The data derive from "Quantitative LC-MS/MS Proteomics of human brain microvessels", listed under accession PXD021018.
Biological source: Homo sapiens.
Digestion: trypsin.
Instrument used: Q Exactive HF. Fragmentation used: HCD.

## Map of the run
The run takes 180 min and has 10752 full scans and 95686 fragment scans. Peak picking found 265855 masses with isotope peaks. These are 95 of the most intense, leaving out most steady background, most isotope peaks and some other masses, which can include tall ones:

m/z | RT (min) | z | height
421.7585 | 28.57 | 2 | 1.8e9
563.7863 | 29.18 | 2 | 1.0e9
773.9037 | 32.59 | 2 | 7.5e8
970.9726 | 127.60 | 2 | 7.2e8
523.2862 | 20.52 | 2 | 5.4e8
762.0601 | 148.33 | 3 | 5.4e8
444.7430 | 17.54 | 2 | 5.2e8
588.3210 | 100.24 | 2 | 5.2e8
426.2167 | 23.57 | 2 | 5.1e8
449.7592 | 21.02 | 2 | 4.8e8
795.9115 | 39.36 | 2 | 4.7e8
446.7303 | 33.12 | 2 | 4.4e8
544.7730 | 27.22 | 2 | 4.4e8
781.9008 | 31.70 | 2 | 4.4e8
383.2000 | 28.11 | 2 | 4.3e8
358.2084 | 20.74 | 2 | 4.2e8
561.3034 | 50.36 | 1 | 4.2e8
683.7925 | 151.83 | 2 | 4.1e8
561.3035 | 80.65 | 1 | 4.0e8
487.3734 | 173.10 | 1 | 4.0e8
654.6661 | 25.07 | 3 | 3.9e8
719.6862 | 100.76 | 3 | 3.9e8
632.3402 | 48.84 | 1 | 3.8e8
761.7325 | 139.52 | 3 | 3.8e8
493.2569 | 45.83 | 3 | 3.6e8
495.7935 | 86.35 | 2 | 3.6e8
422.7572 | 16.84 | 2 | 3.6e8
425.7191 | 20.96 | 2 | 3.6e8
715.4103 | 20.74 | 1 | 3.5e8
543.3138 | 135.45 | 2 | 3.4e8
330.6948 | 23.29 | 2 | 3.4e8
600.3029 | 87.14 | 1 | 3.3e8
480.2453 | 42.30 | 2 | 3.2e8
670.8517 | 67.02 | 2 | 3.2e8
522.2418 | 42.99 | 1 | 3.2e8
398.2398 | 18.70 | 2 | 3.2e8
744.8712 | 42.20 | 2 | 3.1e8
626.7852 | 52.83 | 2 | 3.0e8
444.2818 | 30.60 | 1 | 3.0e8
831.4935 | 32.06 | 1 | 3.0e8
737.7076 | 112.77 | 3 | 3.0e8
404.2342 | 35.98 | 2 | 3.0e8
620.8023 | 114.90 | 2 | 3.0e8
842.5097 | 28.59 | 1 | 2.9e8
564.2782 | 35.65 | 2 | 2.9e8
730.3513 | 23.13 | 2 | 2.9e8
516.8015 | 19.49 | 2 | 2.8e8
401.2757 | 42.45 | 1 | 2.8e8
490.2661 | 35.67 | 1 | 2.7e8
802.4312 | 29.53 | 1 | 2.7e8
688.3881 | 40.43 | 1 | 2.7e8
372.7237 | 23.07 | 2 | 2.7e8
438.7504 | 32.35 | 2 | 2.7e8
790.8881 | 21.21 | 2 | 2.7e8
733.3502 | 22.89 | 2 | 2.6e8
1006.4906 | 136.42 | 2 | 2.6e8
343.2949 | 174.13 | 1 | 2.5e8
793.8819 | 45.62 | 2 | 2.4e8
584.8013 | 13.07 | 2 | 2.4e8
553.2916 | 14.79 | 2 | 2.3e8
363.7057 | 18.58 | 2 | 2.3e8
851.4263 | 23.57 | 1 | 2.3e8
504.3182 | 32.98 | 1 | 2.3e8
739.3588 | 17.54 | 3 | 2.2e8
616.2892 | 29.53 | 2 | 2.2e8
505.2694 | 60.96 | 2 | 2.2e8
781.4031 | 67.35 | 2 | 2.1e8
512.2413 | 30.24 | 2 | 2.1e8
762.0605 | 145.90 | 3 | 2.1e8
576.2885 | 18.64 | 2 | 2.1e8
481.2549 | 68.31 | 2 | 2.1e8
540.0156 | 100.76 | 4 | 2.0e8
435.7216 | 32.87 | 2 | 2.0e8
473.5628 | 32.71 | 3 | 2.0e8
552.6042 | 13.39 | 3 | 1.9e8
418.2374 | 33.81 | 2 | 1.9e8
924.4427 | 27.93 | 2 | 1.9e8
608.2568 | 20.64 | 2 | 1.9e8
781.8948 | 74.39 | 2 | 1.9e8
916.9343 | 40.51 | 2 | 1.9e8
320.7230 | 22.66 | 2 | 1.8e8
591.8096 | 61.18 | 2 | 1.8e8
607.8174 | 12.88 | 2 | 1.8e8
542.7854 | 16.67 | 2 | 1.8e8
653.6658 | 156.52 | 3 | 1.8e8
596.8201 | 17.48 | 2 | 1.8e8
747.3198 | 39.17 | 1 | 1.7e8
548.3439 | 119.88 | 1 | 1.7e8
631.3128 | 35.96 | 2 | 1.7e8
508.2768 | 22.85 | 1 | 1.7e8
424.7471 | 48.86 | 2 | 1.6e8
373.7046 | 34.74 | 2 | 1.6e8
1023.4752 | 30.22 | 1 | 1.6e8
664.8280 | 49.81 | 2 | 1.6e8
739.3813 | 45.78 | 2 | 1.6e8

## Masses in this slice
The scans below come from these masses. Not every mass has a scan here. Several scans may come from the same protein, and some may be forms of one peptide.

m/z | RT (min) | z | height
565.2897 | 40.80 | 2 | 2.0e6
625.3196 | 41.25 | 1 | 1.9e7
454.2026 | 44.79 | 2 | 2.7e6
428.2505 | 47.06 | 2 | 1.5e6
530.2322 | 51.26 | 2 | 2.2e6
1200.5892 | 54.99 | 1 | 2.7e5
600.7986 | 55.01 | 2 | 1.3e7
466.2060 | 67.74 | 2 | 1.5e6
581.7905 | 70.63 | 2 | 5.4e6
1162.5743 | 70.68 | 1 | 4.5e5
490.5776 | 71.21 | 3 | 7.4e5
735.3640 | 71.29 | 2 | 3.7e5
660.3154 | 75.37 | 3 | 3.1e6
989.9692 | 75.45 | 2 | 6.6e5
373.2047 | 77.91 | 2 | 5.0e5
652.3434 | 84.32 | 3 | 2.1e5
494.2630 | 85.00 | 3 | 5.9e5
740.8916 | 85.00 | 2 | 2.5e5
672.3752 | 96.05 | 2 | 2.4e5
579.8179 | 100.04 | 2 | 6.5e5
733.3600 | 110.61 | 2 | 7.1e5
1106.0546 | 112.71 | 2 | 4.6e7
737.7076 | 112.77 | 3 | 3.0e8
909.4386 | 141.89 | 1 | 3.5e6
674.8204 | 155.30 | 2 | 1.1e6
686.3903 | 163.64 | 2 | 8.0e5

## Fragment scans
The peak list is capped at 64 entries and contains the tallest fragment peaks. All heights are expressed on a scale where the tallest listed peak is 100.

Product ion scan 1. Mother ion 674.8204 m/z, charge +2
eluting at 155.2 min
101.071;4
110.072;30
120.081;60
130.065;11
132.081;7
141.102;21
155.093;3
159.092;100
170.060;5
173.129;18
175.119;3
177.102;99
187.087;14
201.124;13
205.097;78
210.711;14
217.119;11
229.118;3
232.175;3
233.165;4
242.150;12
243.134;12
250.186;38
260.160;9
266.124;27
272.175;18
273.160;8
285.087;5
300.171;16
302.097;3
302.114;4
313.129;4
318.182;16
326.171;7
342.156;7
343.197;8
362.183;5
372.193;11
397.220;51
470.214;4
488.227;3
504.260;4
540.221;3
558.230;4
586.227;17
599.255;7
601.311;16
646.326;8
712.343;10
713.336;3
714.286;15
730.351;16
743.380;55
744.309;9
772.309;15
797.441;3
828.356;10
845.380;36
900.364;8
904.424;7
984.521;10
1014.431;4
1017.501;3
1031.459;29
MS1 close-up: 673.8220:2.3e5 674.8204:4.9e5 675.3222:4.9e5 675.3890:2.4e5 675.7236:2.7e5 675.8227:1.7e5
Proposed peptides:
  GFLWDEGFHQL, probability 99%
Source protein: Mannosyl-oligosaccharide glucosidase (MOGS, Q13724)
Ions assigned: immonium Q at 101.07, immonium H at 110.07, immonium F at 120.08, immonium W at 159.09, a2 at 177.10, b2-H2O at 187.09, b2 at 205.10, y2-H2O at 242.15, y2-NH3 at 243.13, y2 at 260.16, int(HQ) at 266.12, b3-H2O at 300.17, int(DEG) at 302.10, int(WD) at 302.11, b3 at 318.18, int(GFH) at 342.16, y3 at 397.22, int(GFHQ) at 470.21, b4 at 504.26, y5 at 601.31, y6-H2O at 712.34, y6 at 730.35, y7-NH3 at 828.36, y7 at 845.38, y8-NH3 at 1014.43, y8 at 1031.46

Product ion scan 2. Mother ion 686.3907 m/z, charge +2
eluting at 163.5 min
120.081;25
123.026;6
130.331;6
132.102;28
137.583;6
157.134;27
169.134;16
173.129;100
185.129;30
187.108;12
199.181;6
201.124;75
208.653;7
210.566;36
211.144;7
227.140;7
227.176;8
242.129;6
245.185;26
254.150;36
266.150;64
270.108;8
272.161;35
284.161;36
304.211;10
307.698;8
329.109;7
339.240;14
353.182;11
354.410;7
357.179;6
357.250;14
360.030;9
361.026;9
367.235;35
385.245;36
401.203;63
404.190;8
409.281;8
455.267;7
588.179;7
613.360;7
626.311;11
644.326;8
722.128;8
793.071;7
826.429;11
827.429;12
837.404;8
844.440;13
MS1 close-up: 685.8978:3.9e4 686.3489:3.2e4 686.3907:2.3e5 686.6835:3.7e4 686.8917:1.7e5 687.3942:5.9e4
Proposed peptides:
  LASLIDGSSPVSIL, probability 99%
Source protein: Isoleucine--tRNA ligase, mitochondrial (IARS2, Q9NSE4)
Ions assigned: y1 at 132.10, a2 at 157.13, b2 at 185.13, y2-H2O at 227.18, y2 at 245.19, b3-H2O at 254.15, int(SPV-H2O) at 266.15, b3 at 272.16, int(SPV) at 284.16, a4 at 357.25, b4-H2O at 367.24, b4 at 385.25, b6 at 613.36, b9-H2O at 826.43, b9 at 844.44

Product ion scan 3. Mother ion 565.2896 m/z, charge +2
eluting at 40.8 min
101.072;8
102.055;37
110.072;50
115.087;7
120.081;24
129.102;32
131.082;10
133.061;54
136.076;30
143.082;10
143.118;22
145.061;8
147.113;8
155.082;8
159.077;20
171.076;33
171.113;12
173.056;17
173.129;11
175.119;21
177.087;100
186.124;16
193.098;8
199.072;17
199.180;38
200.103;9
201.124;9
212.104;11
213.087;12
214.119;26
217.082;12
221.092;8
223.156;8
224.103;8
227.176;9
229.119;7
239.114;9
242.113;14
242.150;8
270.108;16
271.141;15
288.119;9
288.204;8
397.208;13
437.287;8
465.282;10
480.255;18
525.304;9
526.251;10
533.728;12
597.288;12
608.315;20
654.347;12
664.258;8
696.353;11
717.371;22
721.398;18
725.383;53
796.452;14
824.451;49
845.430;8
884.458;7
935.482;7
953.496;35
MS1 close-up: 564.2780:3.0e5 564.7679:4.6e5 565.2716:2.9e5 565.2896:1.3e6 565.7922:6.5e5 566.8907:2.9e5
Proposed peptides:
  KPGLEEAVESA, probability 99%
Source protein: Isoleucine--tRNA ligase, mitochondrial (IARS2, Q9NSE4)
Ions assigned: immonium E at 102.06, y2-H2O at 159.08, y2 at 177.09, y3-H2O at 288.12, int(PGLE) at 397.21, b5 at 525.30, int(PGLEE) at 526.25, int(PGLEEA) at 597.29, b6 at 654.35, b7 at 725.38, a8 at 796.45, b8 at 824.45, b9-H2O at 935.48, b9 at 953.50

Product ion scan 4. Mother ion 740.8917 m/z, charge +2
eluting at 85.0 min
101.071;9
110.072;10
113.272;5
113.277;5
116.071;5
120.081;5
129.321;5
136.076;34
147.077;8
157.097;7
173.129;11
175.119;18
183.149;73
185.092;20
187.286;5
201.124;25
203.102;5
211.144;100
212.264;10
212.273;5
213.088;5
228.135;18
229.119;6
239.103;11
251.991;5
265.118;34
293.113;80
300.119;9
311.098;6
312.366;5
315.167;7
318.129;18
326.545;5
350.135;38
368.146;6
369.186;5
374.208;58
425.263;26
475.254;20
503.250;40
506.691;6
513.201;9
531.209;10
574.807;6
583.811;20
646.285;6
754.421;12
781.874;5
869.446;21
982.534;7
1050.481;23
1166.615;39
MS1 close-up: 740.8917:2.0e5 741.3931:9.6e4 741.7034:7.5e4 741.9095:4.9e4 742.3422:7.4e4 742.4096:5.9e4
Proposed peptides:
  GGLSPSIDTLDHIR, probability 99%
Source protein: Serine/threonine-protein phosphatase 2A catalytic subunit alpha isoform (PPP2CA, P67775) (or a close relative)
Ions assigned: immonium H at 110.07, y1 at 175.12, b3 at 228.14, b4 at 315.17, y3 at 425.26, y10-H2O++ at 574.81, y10++ at 583.81, y6 at 754.42, y7 at 869.45, y8 at 982.53, y10 at 1166.62

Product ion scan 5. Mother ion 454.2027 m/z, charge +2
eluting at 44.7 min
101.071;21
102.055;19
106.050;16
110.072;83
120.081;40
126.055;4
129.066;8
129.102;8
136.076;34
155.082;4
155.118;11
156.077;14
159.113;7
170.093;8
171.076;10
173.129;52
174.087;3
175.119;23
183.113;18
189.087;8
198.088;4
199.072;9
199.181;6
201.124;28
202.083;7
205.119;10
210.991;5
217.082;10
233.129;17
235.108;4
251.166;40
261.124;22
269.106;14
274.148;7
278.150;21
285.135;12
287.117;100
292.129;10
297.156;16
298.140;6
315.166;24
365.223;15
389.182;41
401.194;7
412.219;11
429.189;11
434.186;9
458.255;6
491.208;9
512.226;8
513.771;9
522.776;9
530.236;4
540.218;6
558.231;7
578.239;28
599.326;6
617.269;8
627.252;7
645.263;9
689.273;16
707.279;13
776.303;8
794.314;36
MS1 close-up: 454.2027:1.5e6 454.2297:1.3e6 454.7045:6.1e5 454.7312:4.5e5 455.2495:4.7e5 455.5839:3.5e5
Proposed peptides:
  LSESGFHM, probability 99%
Source protein: BTB/POZ domain-containing protein KCTD12 (KCTD12, Q96CX2)
Ions assigned: immonium E at 102.06, immonium H at 110.07, immonium F at 120.08, a2 at 173.13, b2-H2O at 183.11, int(SE-CO) at 189.09, int(SE-H2O) at 199.07, b2 at 201.12, int(SE) at 217.08, y2-H2O at 269.11, int(FH) at 285.14, y2 at 287.12, int(SGF) at 292.13, int(SGFH) at 429.19, y3 at 434.19, y4 at 491.21, y5 at 578.24, y6-H2O at 689.27, y6 at 707.28, y7-H2O at 776.30, y7 at 794.31

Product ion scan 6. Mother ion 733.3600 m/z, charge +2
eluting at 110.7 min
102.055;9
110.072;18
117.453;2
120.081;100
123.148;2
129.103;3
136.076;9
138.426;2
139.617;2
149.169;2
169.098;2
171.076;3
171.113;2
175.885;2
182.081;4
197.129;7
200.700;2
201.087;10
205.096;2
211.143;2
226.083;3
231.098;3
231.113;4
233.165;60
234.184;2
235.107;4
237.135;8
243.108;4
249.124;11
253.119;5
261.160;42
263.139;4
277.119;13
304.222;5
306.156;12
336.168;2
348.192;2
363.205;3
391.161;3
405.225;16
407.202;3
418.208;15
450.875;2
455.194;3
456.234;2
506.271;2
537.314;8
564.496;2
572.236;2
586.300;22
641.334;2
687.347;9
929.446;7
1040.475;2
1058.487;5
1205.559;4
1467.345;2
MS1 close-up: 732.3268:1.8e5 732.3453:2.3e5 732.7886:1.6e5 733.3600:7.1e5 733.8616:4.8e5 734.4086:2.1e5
Proposed peptides:
  FLFENQTPAHVY, probability 99%
Source protein: U2 snRNP-associated SURP motif-containing protein (U2SURP, O15042)
Ions assigned: immonium E at 102.06, immonium H at 110.07, immonium F at 120.08, immonium Y at 136.08, int(PA) at 169.10, y1 at 182.08, a2 at 233.17, int(HV) at 237.14, int(NQ) at 243.11, int(FE-CO) at 249.12, b2 at 261.16, y2-H2O at 263.14, int(FE) at 277.12, int(PAH) at 306.16, int(FEN) at 391.16, int(PAHV) at 405.23, int(TPAH) at 407.20, y3 at 418.21, y5 at 586.30, y6 at 687.35, y8 at 929.45, y9-H2O at 1040.48, y9 at 1058.49, y10 at 1205.56

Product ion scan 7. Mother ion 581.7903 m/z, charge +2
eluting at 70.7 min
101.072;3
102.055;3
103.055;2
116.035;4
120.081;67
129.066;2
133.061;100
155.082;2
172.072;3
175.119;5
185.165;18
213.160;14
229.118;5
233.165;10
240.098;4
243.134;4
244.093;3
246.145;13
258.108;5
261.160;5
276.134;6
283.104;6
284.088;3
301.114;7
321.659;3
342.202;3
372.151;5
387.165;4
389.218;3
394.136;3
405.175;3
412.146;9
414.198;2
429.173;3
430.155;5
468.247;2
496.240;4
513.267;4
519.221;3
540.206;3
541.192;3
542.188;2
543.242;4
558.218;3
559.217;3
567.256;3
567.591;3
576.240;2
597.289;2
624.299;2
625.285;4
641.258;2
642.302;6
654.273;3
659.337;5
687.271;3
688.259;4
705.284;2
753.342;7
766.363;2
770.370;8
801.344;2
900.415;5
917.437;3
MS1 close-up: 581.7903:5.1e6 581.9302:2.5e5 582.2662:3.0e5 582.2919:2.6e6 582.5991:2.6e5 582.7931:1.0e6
Proposed peptides:
  VLEGNEQFIN, probability 99%
Source protein: Trypsin (P00761, Sus scrofa) (or a close relative), a common contaminant
Ions assigned: immonium Q at 101.07, immonium E at 102.06, y1-NH3 at 116.04, immonium F at 120.08, y1 at 133.06, int(GN) at 172.07, a2 at 185.17, b2 at 213.16, y2-NH3 at 229.12, int(FI-CO) at 233.17, int(EQ-H2O) at 240.10, int(LE) at 243.13, int(NE) at 244.09, y2 at 246.15, int(EQ) at 258.11, int(FI) at 261.16, int(QF) at 276.13, int(EGN-H2O) at 283.10, int(EGN) at 301.11, b3 at 342.20, int(NEQ) at 372.15, int(EQF-H2O) at 387.17, int(QFI) at 389.22, int(EQF) at 405.18, int(LEGN) at 414.20, int(GNEQ) at 429.17, int(EGNE) at 430.16, b5-NH3 at 496.24, b5 at 513.27, int(NEQF) at 519.22, b6-H2O at 624.30, b6-NH3 at 625.29, b7-NH3 at 753.34, b7 at 770.37, b8-NH3 at 900.42, b8 at 917.44

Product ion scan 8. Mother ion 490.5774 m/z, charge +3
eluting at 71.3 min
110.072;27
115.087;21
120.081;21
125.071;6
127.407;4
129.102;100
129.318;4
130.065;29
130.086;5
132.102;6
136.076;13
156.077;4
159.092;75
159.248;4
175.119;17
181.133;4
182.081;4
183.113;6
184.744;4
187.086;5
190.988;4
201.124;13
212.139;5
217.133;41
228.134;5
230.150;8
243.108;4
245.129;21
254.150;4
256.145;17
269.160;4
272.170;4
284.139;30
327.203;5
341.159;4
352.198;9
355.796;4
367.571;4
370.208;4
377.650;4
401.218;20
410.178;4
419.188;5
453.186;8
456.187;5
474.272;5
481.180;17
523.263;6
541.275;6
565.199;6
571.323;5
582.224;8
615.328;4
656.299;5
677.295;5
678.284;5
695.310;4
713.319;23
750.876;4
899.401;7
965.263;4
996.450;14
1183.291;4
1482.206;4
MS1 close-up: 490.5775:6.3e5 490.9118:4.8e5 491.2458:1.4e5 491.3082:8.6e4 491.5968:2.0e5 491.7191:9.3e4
Proposed peptides:
  TKPFPWGDGNHTL, probability 99%
Source protein: Cytochrome c oxidase subunit 6A1, mitochondrial (COX6A1, P12074)
Ions assigned: immonium H at 110.07, immonium F at 120.08, y1 at 132.10, immonium W at 159.09, b2-H2O at 212.14, b2 at 230.15, b3 at 327.20, int(PWG) at 341.16, y3-H2O at 352.20, y3 at 370.21, int(GNHT) at 410.18, int(PWGD) at 456.19, b4 at 474.27, y5-H2O at 523.26, y5 at 541.28, b5 at 571.32, y6 at 656.30, y7-H2O at 695.31, y7 at 713.32, y8 at 899.40, y9 at 996.45

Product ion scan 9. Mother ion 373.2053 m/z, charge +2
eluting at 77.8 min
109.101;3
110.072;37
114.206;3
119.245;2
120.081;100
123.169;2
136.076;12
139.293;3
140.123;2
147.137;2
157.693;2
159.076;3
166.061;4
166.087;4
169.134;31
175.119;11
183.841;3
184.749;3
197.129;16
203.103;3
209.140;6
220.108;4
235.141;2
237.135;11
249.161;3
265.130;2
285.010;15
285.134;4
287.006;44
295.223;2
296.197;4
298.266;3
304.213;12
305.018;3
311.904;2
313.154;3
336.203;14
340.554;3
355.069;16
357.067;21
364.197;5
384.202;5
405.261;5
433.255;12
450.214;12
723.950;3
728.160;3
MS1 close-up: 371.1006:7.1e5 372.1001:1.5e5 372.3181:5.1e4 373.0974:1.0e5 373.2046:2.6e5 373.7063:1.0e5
Proposed peptides: no confident match

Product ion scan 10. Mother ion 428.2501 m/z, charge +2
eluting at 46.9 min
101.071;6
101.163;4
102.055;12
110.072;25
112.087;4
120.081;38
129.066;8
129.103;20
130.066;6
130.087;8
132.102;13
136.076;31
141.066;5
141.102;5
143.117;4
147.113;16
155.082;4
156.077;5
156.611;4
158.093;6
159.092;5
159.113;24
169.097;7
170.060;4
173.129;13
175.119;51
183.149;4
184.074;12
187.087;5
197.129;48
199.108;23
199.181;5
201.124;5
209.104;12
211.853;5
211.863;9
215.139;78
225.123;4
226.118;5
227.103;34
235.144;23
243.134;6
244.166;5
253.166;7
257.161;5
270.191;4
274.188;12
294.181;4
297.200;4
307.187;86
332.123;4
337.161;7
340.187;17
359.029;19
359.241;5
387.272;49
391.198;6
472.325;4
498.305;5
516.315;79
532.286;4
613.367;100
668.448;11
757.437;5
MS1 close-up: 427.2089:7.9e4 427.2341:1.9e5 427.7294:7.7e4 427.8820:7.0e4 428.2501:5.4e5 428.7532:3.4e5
Proposed peptides:
  ELPELVR, probability 98%
Source protein: BTB/POZ domain-containing protein KCTD12 (KCTD12, Q96CX2)
Ions assigned: a1 at 102.06, immonium R-NH3 at 112.09, y1-NH3 at 158.09, y1 at 175.12, int(PE-CO) at 199.11, a2 at 215.14, b2-H2O at 225.12, int(PE) at 227.10, b2 at 243.13, y2-NH3 at 257.16, y2 at 274.19, y5++ at 307.19, b3 at 340.19, y3 at 387.27, y4-H2O at 498.31, y4 at 516.32, y5 at 613.37

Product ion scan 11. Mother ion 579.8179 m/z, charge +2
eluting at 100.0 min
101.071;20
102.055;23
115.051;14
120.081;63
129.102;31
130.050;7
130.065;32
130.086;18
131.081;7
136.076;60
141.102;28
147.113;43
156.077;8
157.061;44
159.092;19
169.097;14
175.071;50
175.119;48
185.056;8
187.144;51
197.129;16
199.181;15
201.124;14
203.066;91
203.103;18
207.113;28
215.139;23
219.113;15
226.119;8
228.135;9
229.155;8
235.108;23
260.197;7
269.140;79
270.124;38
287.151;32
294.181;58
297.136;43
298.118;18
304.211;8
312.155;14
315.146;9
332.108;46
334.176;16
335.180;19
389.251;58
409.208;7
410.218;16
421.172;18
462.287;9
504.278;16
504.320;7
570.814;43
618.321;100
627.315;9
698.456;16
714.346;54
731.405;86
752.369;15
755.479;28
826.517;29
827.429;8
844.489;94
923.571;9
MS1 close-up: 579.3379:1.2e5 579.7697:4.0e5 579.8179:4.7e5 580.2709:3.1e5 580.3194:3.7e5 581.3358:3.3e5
Proposed peptides:
  QWLINDTLR, probability 99%
Source protein: Tubulin-specific chaperone D (TBCD, Q9BTW9)
Ions assigned: a1 at 101.07, immonium W at 159.09, y1 at 175.12, a2 at 287.15, b2-H2O at 297.14, b2-NH3 at 298.12, b2 at 315.15, y3 at 389.25, b3-H2O at 410.22, y4 at 504.28, prec-H2O++ at 570.81, y5 at 618.32, y6 at 731.41, b6-H2O at 752.37, y7 at 844.49

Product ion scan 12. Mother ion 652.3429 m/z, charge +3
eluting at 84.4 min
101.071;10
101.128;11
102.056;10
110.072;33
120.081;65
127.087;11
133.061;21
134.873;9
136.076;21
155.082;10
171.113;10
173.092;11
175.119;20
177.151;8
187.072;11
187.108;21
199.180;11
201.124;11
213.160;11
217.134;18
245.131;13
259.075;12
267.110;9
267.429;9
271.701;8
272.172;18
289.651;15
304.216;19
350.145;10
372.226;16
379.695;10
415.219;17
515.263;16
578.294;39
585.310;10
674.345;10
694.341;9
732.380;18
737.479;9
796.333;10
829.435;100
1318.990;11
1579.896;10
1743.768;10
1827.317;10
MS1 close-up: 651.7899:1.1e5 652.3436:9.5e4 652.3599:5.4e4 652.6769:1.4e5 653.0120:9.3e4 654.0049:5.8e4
Proposed peptides:
  EHTLPPPPSGLPFNAQPR, probability 90%
Source protein: U2 snRNP-associated SURP motif-containing protein (U2SURP, O15042)
Ions assigned: immonium Q at 101.07, a1 at 102.06, immonium H at 110.07, immonium F at 120.08, int(GL) at 171.11, y1 at 175.12, int(PF-CO) at 217.13, int(PF) at 245.13, b2 at 267.11, y2 at 272.17, b5++ at 289.65, b3-H2O at 350.15, y7++ at 415.22, b5 at 578.29, y5 at 585.31, y6 at 732.38, y7 at 829.44

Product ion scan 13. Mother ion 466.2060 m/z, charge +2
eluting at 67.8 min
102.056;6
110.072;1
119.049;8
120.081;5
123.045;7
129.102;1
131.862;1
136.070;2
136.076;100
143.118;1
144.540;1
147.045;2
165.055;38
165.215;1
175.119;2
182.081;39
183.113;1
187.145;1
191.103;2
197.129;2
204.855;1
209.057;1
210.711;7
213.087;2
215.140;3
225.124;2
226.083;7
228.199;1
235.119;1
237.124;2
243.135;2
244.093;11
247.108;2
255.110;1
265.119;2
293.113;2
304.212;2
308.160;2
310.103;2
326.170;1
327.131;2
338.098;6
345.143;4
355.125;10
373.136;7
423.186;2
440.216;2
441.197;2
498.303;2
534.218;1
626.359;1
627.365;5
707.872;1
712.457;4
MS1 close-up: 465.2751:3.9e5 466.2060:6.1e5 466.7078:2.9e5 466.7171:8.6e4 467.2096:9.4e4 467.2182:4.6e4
Proposed peptides:
  ENELTYY, probability 80%
  something unlisted, probability 20%
Source protein: CD59 glycoprotein (CD59, P13987), if the peptide is right
Ions assigned: a1 at 102.06, immonium Y at 136.08, y1 at 182.08, int(LT-CO) at 187.15, int(LT-H2O) at 197.13, int(LT) at 215.14, int(EL-H2O) at 225.12, b2-H2O at 226.08, int(TY-CO) at 237.12, int(EL) at 243.14, b2 at 244.09, int(TY-H2O) at 247.11, int(TY) at 265.12, y2 at 345.14, b3-H2O at 355.13, b3 at 373.14

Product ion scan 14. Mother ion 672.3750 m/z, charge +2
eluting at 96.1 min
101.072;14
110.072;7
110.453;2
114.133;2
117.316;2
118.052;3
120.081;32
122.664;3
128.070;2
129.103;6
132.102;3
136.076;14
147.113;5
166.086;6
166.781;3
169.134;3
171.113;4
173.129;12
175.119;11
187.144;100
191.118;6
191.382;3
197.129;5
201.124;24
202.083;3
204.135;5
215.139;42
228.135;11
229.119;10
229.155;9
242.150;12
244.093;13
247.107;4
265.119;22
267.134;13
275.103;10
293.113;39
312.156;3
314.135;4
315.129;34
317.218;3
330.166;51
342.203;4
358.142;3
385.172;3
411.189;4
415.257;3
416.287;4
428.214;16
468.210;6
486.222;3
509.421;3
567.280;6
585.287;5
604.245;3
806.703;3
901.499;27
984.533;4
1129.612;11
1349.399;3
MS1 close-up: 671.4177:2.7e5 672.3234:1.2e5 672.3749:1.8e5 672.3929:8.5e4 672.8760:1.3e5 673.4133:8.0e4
Proposed peptides:
  TIDLPTDATVIGK, probability 99%
Source protein: C2 domain-containing protein 5 (C2CD5, Q86YS7)
Ions assigned: y1-H2O at 129.10, y1 at 147.11, a2 at 187.14, b2-H2O at 197.13, y2 at 204.14, b2 at 215.14, b3-H2O at 312.16, int(PTD) at 314.14, y3 at 317.22, b3 at 330.17, int(IDL) at 342.20, int(PTDA) at 385.17, y4 at 416.29, int(PTDAT) at 486.22, int(PTDATV) at 585.29, y9 at 901.50, y11 at 1129.61

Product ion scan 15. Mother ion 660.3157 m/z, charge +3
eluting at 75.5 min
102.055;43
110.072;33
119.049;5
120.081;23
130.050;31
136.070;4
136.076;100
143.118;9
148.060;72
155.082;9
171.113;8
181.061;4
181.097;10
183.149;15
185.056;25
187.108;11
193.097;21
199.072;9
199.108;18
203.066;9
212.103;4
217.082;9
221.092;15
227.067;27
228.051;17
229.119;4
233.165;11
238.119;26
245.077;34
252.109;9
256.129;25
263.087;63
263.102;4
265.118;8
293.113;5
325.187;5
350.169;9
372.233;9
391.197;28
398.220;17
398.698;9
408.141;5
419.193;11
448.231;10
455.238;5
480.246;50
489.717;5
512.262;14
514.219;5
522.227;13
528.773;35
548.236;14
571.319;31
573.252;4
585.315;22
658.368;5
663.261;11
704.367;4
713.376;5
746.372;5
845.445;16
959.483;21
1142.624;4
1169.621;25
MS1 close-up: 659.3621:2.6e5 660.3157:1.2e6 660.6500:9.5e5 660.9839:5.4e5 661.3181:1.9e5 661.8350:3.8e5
Proposed peptides:
  LFHNPHVNPLPTGYEDE, probability 99%
Source protein: Cytochrome c oxidase subunit 6A1, mitochondrial (COX6A1, P12074)
Ions assigned: immonium E at 102.06, immonium H at 110.07, immonium F at 120.08, y1-H2O at 130.05, immonium Y at 136.08, y1 at 148.06, int(PT-CO) at 171.11, int(PT-H2O) at 181.10, int(GY-CO) at 193.10, int(PT) at 199.11, int(NP) at 212.10, int(GY) at 221.09, a2 at 233.17, int(PTG-H2O) at 238.12, y2-H2O at 245.08, int(HN) at 252.11, int(PTG) at 256.13, y2 at 263.09, int(YE-CO) at 265.12, int(YE) at 293.11, int(NPL) at 325.19, b3 at 398.22, int(YED) at 408.14, int(PTGY) at 419.19, int(NPHV) at 448.23, b8++ at 480.25, b4 at 512.26, b9++ at 528.77, int(PTGYE) at 548.24, b10++ at 585.32, int(PHVNPL) at 658.37, int(PTGYED) at 663.26, b13-NH3++ at 704.37, b6 at 746.37, b7 at 845.45, b8 at 959.48, b10 at 1169.62

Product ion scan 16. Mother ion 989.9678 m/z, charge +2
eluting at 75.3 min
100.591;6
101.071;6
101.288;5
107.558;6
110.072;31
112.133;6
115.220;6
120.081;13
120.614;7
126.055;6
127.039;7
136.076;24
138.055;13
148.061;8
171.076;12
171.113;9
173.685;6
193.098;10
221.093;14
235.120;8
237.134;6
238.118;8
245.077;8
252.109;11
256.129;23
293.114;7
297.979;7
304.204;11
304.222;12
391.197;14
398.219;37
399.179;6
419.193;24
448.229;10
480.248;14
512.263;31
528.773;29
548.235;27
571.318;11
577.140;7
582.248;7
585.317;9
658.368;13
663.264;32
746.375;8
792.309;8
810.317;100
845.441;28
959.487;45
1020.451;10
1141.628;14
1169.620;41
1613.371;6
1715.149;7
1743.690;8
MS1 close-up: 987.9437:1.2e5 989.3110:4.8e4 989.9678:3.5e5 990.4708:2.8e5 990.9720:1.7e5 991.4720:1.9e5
The same neutral mass as scan 15, in a different charge state and at about the same time. Shared peaks include that scan's b6, b7, b8, b8++, b9++, b10, b10++ and y1.
Proposed peptides:
  LFHNPHVNPLPTGYEDE, probability 99%
Source protein: Cytochrome c oxidase subunit 6A1, mitochondrial (COX6A1, P12074)
Ions assigned: immonium H at 110.07, immonium F at 120.08, immonium Y at 136.08, y1 at 148.06, int(GY-CO) at 193.10, int(GY) at 221.09, int(PH) at 235.12, int(HV) at 237.13, int(PTG-H2O) at 238.12, y2-H2O at 245.08, int(HN) at 252.11, int(PTG) at 256.13, int(YE) at 293.11, b3 at 398.22, int(FHN) at 399.18, int(PTGY) at 419.19, int(NPHV) at 448.23, b8++ at 480.25, b4 at 512.26, b9++ at 528.77, int(PTGYE) at 548.24, b10++ at 585.32, int(PHVNPL) at 658.37, int(PTGYED) at 663.26, b6 at 746.38, y7-H2O at 792.31, y7 at 810.32, b7 at 845.44, b8 at 959.49, y9 at 1020.45, a10 at 1141.63, b10 at 1169.62

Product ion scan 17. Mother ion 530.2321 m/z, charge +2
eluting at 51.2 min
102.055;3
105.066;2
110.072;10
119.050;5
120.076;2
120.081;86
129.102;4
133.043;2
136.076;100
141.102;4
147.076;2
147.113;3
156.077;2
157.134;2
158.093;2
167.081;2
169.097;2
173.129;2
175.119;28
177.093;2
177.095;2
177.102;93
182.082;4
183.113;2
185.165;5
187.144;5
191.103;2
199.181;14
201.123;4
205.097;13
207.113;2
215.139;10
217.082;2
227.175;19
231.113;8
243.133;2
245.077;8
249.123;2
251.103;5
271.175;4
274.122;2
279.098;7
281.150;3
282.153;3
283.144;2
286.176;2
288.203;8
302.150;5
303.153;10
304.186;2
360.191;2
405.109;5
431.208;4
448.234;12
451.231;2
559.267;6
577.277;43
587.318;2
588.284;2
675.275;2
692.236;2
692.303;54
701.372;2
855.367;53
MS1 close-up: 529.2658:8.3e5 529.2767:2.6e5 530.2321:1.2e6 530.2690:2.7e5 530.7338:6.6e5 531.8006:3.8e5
Proposed peptides:
  GFYDEC[Carbamidomethyl]LR, probability 99%
Source protein: Serine/threonine-protein phosphatase 2A catalytic subunit alpha isoform (PPP2CA, P67775) (or a close relative)
Ions assigned: immonium E at 102.06, immonium F at 120.08, immonium C(cam) at 133.04, immonium Y at 136.08, y1-NH3 at 158.09, y1 at 175.12, a2 at 177.10, b2 at 205.10, int(DE-CO) at 217.08, int(DE) at 245.08, int(YD-CO) at 251.10, y2-NH3 at 271.18, int(C[Carbamidomethyl]L) at 274.12, int(YD) at 279.10, y2 at 288.20, int(DEC[Carbamidomethyl]) at 405.11, y3-NH3 at 431.21, y3 at 448.23, y4-H2O at 559.27, y4 at 577.28, y5-NH3 at 675.28, y5 at 692.30, y6 at 855.37

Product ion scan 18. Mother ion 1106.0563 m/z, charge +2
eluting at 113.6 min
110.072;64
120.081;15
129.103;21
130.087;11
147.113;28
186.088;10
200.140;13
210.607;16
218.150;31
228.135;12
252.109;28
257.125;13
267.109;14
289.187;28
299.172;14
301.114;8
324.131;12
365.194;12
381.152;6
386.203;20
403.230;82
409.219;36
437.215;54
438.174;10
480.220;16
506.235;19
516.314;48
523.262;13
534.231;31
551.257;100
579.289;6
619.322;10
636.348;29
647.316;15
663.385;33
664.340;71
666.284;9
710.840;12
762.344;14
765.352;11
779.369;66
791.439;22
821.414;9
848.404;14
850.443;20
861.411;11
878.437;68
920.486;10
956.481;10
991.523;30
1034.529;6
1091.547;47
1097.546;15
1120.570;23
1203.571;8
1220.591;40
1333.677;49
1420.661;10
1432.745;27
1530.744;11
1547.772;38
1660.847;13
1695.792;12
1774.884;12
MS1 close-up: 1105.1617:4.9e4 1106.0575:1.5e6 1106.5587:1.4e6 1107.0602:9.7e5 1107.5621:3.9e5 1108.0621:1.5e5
Proposed peptides:
  LGEHNIDVLEGNEQFINAAK, probability 99%
Source protein: Trypsin (P00761, Sus scrofa), a common contaminant
Ions assigned: immonium H at 110.07, immonium F at 120.08, y1-H2O at 129.10, y1-NH3 at 130.09, y1 at 147.11, int(NA) at 186.09, y2-H2O at 200.14, y2 at 218.15, int(NI) at 228.14, int(HN) at 252.11, int(NAA) at 257.13, int(EH) at 267.11, y3 at 289.19, int(INA) at 299.17, int(EGN) at 301.11, int(GEH) at 324.13, int(HNI) at 365.19, int(EHN) at 381.15, y4-NH3 at 386.20, y4 at 403.23, a4 at 409.22, b4 at 437.22, int(GEHN) at 438.17, int(HNID) at 480.22, y5 at 516.31, a5 at 523.26, b5-NH3 at 534.23, b5 at 551.26, a6 at 636.35, b6-NH3 at 647.32, y6 at 663.39, b6 at 664.34, b13++ at 710.84, b7-NH3 at 762.34, b7 at 779.37, y7 at 791.44, b15++ at 848.40, a8 at 850.44, b8-NH3 at 861.41, b8 at 878.44, y8 at 920.49, y17++ at 956.48, b9 at 991.52, y9 at 1034.53, y10 at 1091.55, prec-NH3++ at 1097.55, b10 at 1120.57, y11-NH3 at 1203.57, y11 at 1220.59, y12 at 1333.68, b13 at 1420.66, y13 at 1432.75, y14 at 1547.77, y15 at 1660.85, b15 at 1695.79, y16 at 1774.88

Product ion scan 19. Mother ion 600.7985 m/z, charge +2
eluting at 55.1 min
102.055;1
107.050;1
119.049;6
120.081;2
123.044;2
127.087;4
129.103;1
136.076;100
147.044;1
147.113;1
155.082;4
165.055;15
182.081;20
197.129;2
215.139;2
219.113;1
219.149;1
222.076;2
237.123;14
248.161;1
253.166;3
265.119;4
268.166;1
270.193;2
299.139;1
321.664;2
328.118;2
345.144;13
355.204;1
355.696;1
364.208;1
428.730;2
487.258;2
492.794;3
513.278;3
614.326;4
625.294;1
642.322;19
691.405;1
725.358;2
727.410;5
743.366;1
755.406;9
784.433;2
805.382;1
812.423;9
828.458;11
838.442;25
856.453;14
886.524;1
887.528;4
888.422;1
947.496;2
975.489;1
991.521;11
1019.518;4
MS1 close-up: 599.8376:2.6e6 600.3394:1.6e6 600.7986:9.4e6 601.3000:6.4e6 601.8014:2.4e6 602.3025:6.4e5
Proposed peptides:
  LRENELTYY, probability 99%
Source protein: CD59 glycoprotein (CD59, P13987)
Ions assigned: immonium E at 102.06, immonium Y at 136.08, y1 at 182.08, int(LT-H2O) at 197.13, int(LT) at 215.14, int(TY-CO) at 237.12, b2-NH3 at 253.17, int(TY) at 265.12, b2 at 270.19, b5++ at 321.66, y2 at 345.14, b7++ at 428.73, b4 at 513.28, a5 at 614.33, b5-NH3 at 625.29, b5 at 642.32, a6 at 727.41, b6 at 755.41, a7 at 828.46, b7-H2O at 838.44, b7 at 856.45, a8 at 991.52, b8 at 1019.52

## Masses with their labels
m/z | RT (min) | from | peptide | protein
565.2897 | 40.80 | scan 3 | KPGLEEAVESA | IARS2
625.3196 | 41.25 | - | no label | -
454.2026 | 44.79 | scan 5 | LSESGFHM | KCTD12
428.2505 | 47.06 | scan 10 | ELPELVR | KCTD12
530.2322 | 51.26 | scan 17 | GFYDEC[Carbamidomethyl]LR | PPP2CA (or a close relative)
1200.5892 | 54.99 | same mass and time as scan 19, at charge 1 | LRENELTYY | CD59
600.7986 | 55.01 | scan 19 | LRENELTYY | CD59
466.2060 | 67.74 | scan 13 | ENELTYY (uncertain) | CD59, if the peptide is right
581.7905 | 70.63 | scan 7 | VLEGNEQFIN | Trypsin (P00761) of Sus scrofa (or a close relative), a contaminant
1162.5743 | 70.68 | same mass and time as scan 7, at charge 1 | VLEGNEQFIN | Trypsin (P00761) of Sus scrofa (or a close relative), a contaminant
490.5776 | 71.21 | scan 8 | TKPFPWGDGNHTL | COX6A1
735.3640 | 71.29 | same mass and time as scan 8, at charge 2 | TKPFPWGDGNHTL | COX6A1
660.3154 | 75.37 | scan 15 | LFHNPHVNPLPTGYEDE | COX6A1
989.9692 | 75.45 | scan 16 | LFHNPHVNPLPTGYEDE | COX6A1
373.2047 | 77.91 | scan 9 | no label | -
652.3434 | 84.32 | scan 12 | EHTLPPPPSGLPFNAQPR | U2SURP
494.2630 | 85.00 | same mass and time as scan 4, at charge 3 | GGLSPSIDTLDHIR | PPP2CA (or a close relative)
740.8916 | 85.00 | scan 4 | GGLSPSIDTLDHIR | PPP2CA (or a close relative)
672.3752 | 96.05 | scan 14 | TIDLPTDATVIGK | C2CD5
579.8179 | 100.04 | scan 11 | QWLINDTLR | TBCD
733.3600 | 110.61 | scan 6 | FLFENQTPAHVY | U2SURP
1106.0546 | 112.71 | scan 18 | LGEHNIDVLEGNEQFINAAK | Trypsin (P00761) of Sus scrofa, a contaminant
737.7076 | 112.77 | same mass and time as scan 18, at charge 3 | LGEHNIDVLEGNEQFINAAK | Trypsin (P00761) of Sus scrofa, a contaminant
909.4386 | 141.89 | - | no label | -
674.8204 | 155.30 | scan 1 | GFLWDEGFHQL | MOGS
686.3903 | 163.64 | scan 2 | LASLIDGSSPVSIL | IARS2

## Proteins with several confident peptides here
- Scans 2 and 3: 2 peptides of Isoleucine--tRNA ligase, mitochondrial (IARS2, Q9NSE4). These scans cover residues 282-295 and 872-882 of its 1012 residues.
- Scans 4 and 17: 2 peptides of Serine/threonine-protein phosphatase 2A catalytic subunit alpha isoform (PPP2CA, P67775). These scans cover residues 128-135 and 168-181 of its 309 residues. Each could also come from a close relative.
- Scans 5 and 10: 2 peptides of BTB/POZ domain-containing protein KCTD12 (KCTD12, Q96CX2). These scans cover residues 121-127 and 284-291 of its 325 residues.
- Scans 6 and 12: 2 peptides of U2 snRNP-associated SURP motif-containing protein (U2SURP, O15042). These scans cover residues 371-388 and 461-472 of its 1029 residues.
- Scans 7 and 18: 2 peptides of Trypsin (P00761, Sus scrofa), a common contaminant. These scans cover residues 58-77 of its 231 residues. 1 of the peptides could also come from a close relative.
- Scans 8, 15 and 16: 2 peptides of Cytochrome c oxidase subunit 6A1, mitochondrial (COX6A1, P12074). These scans cover residues 81-109 of its 109 residues.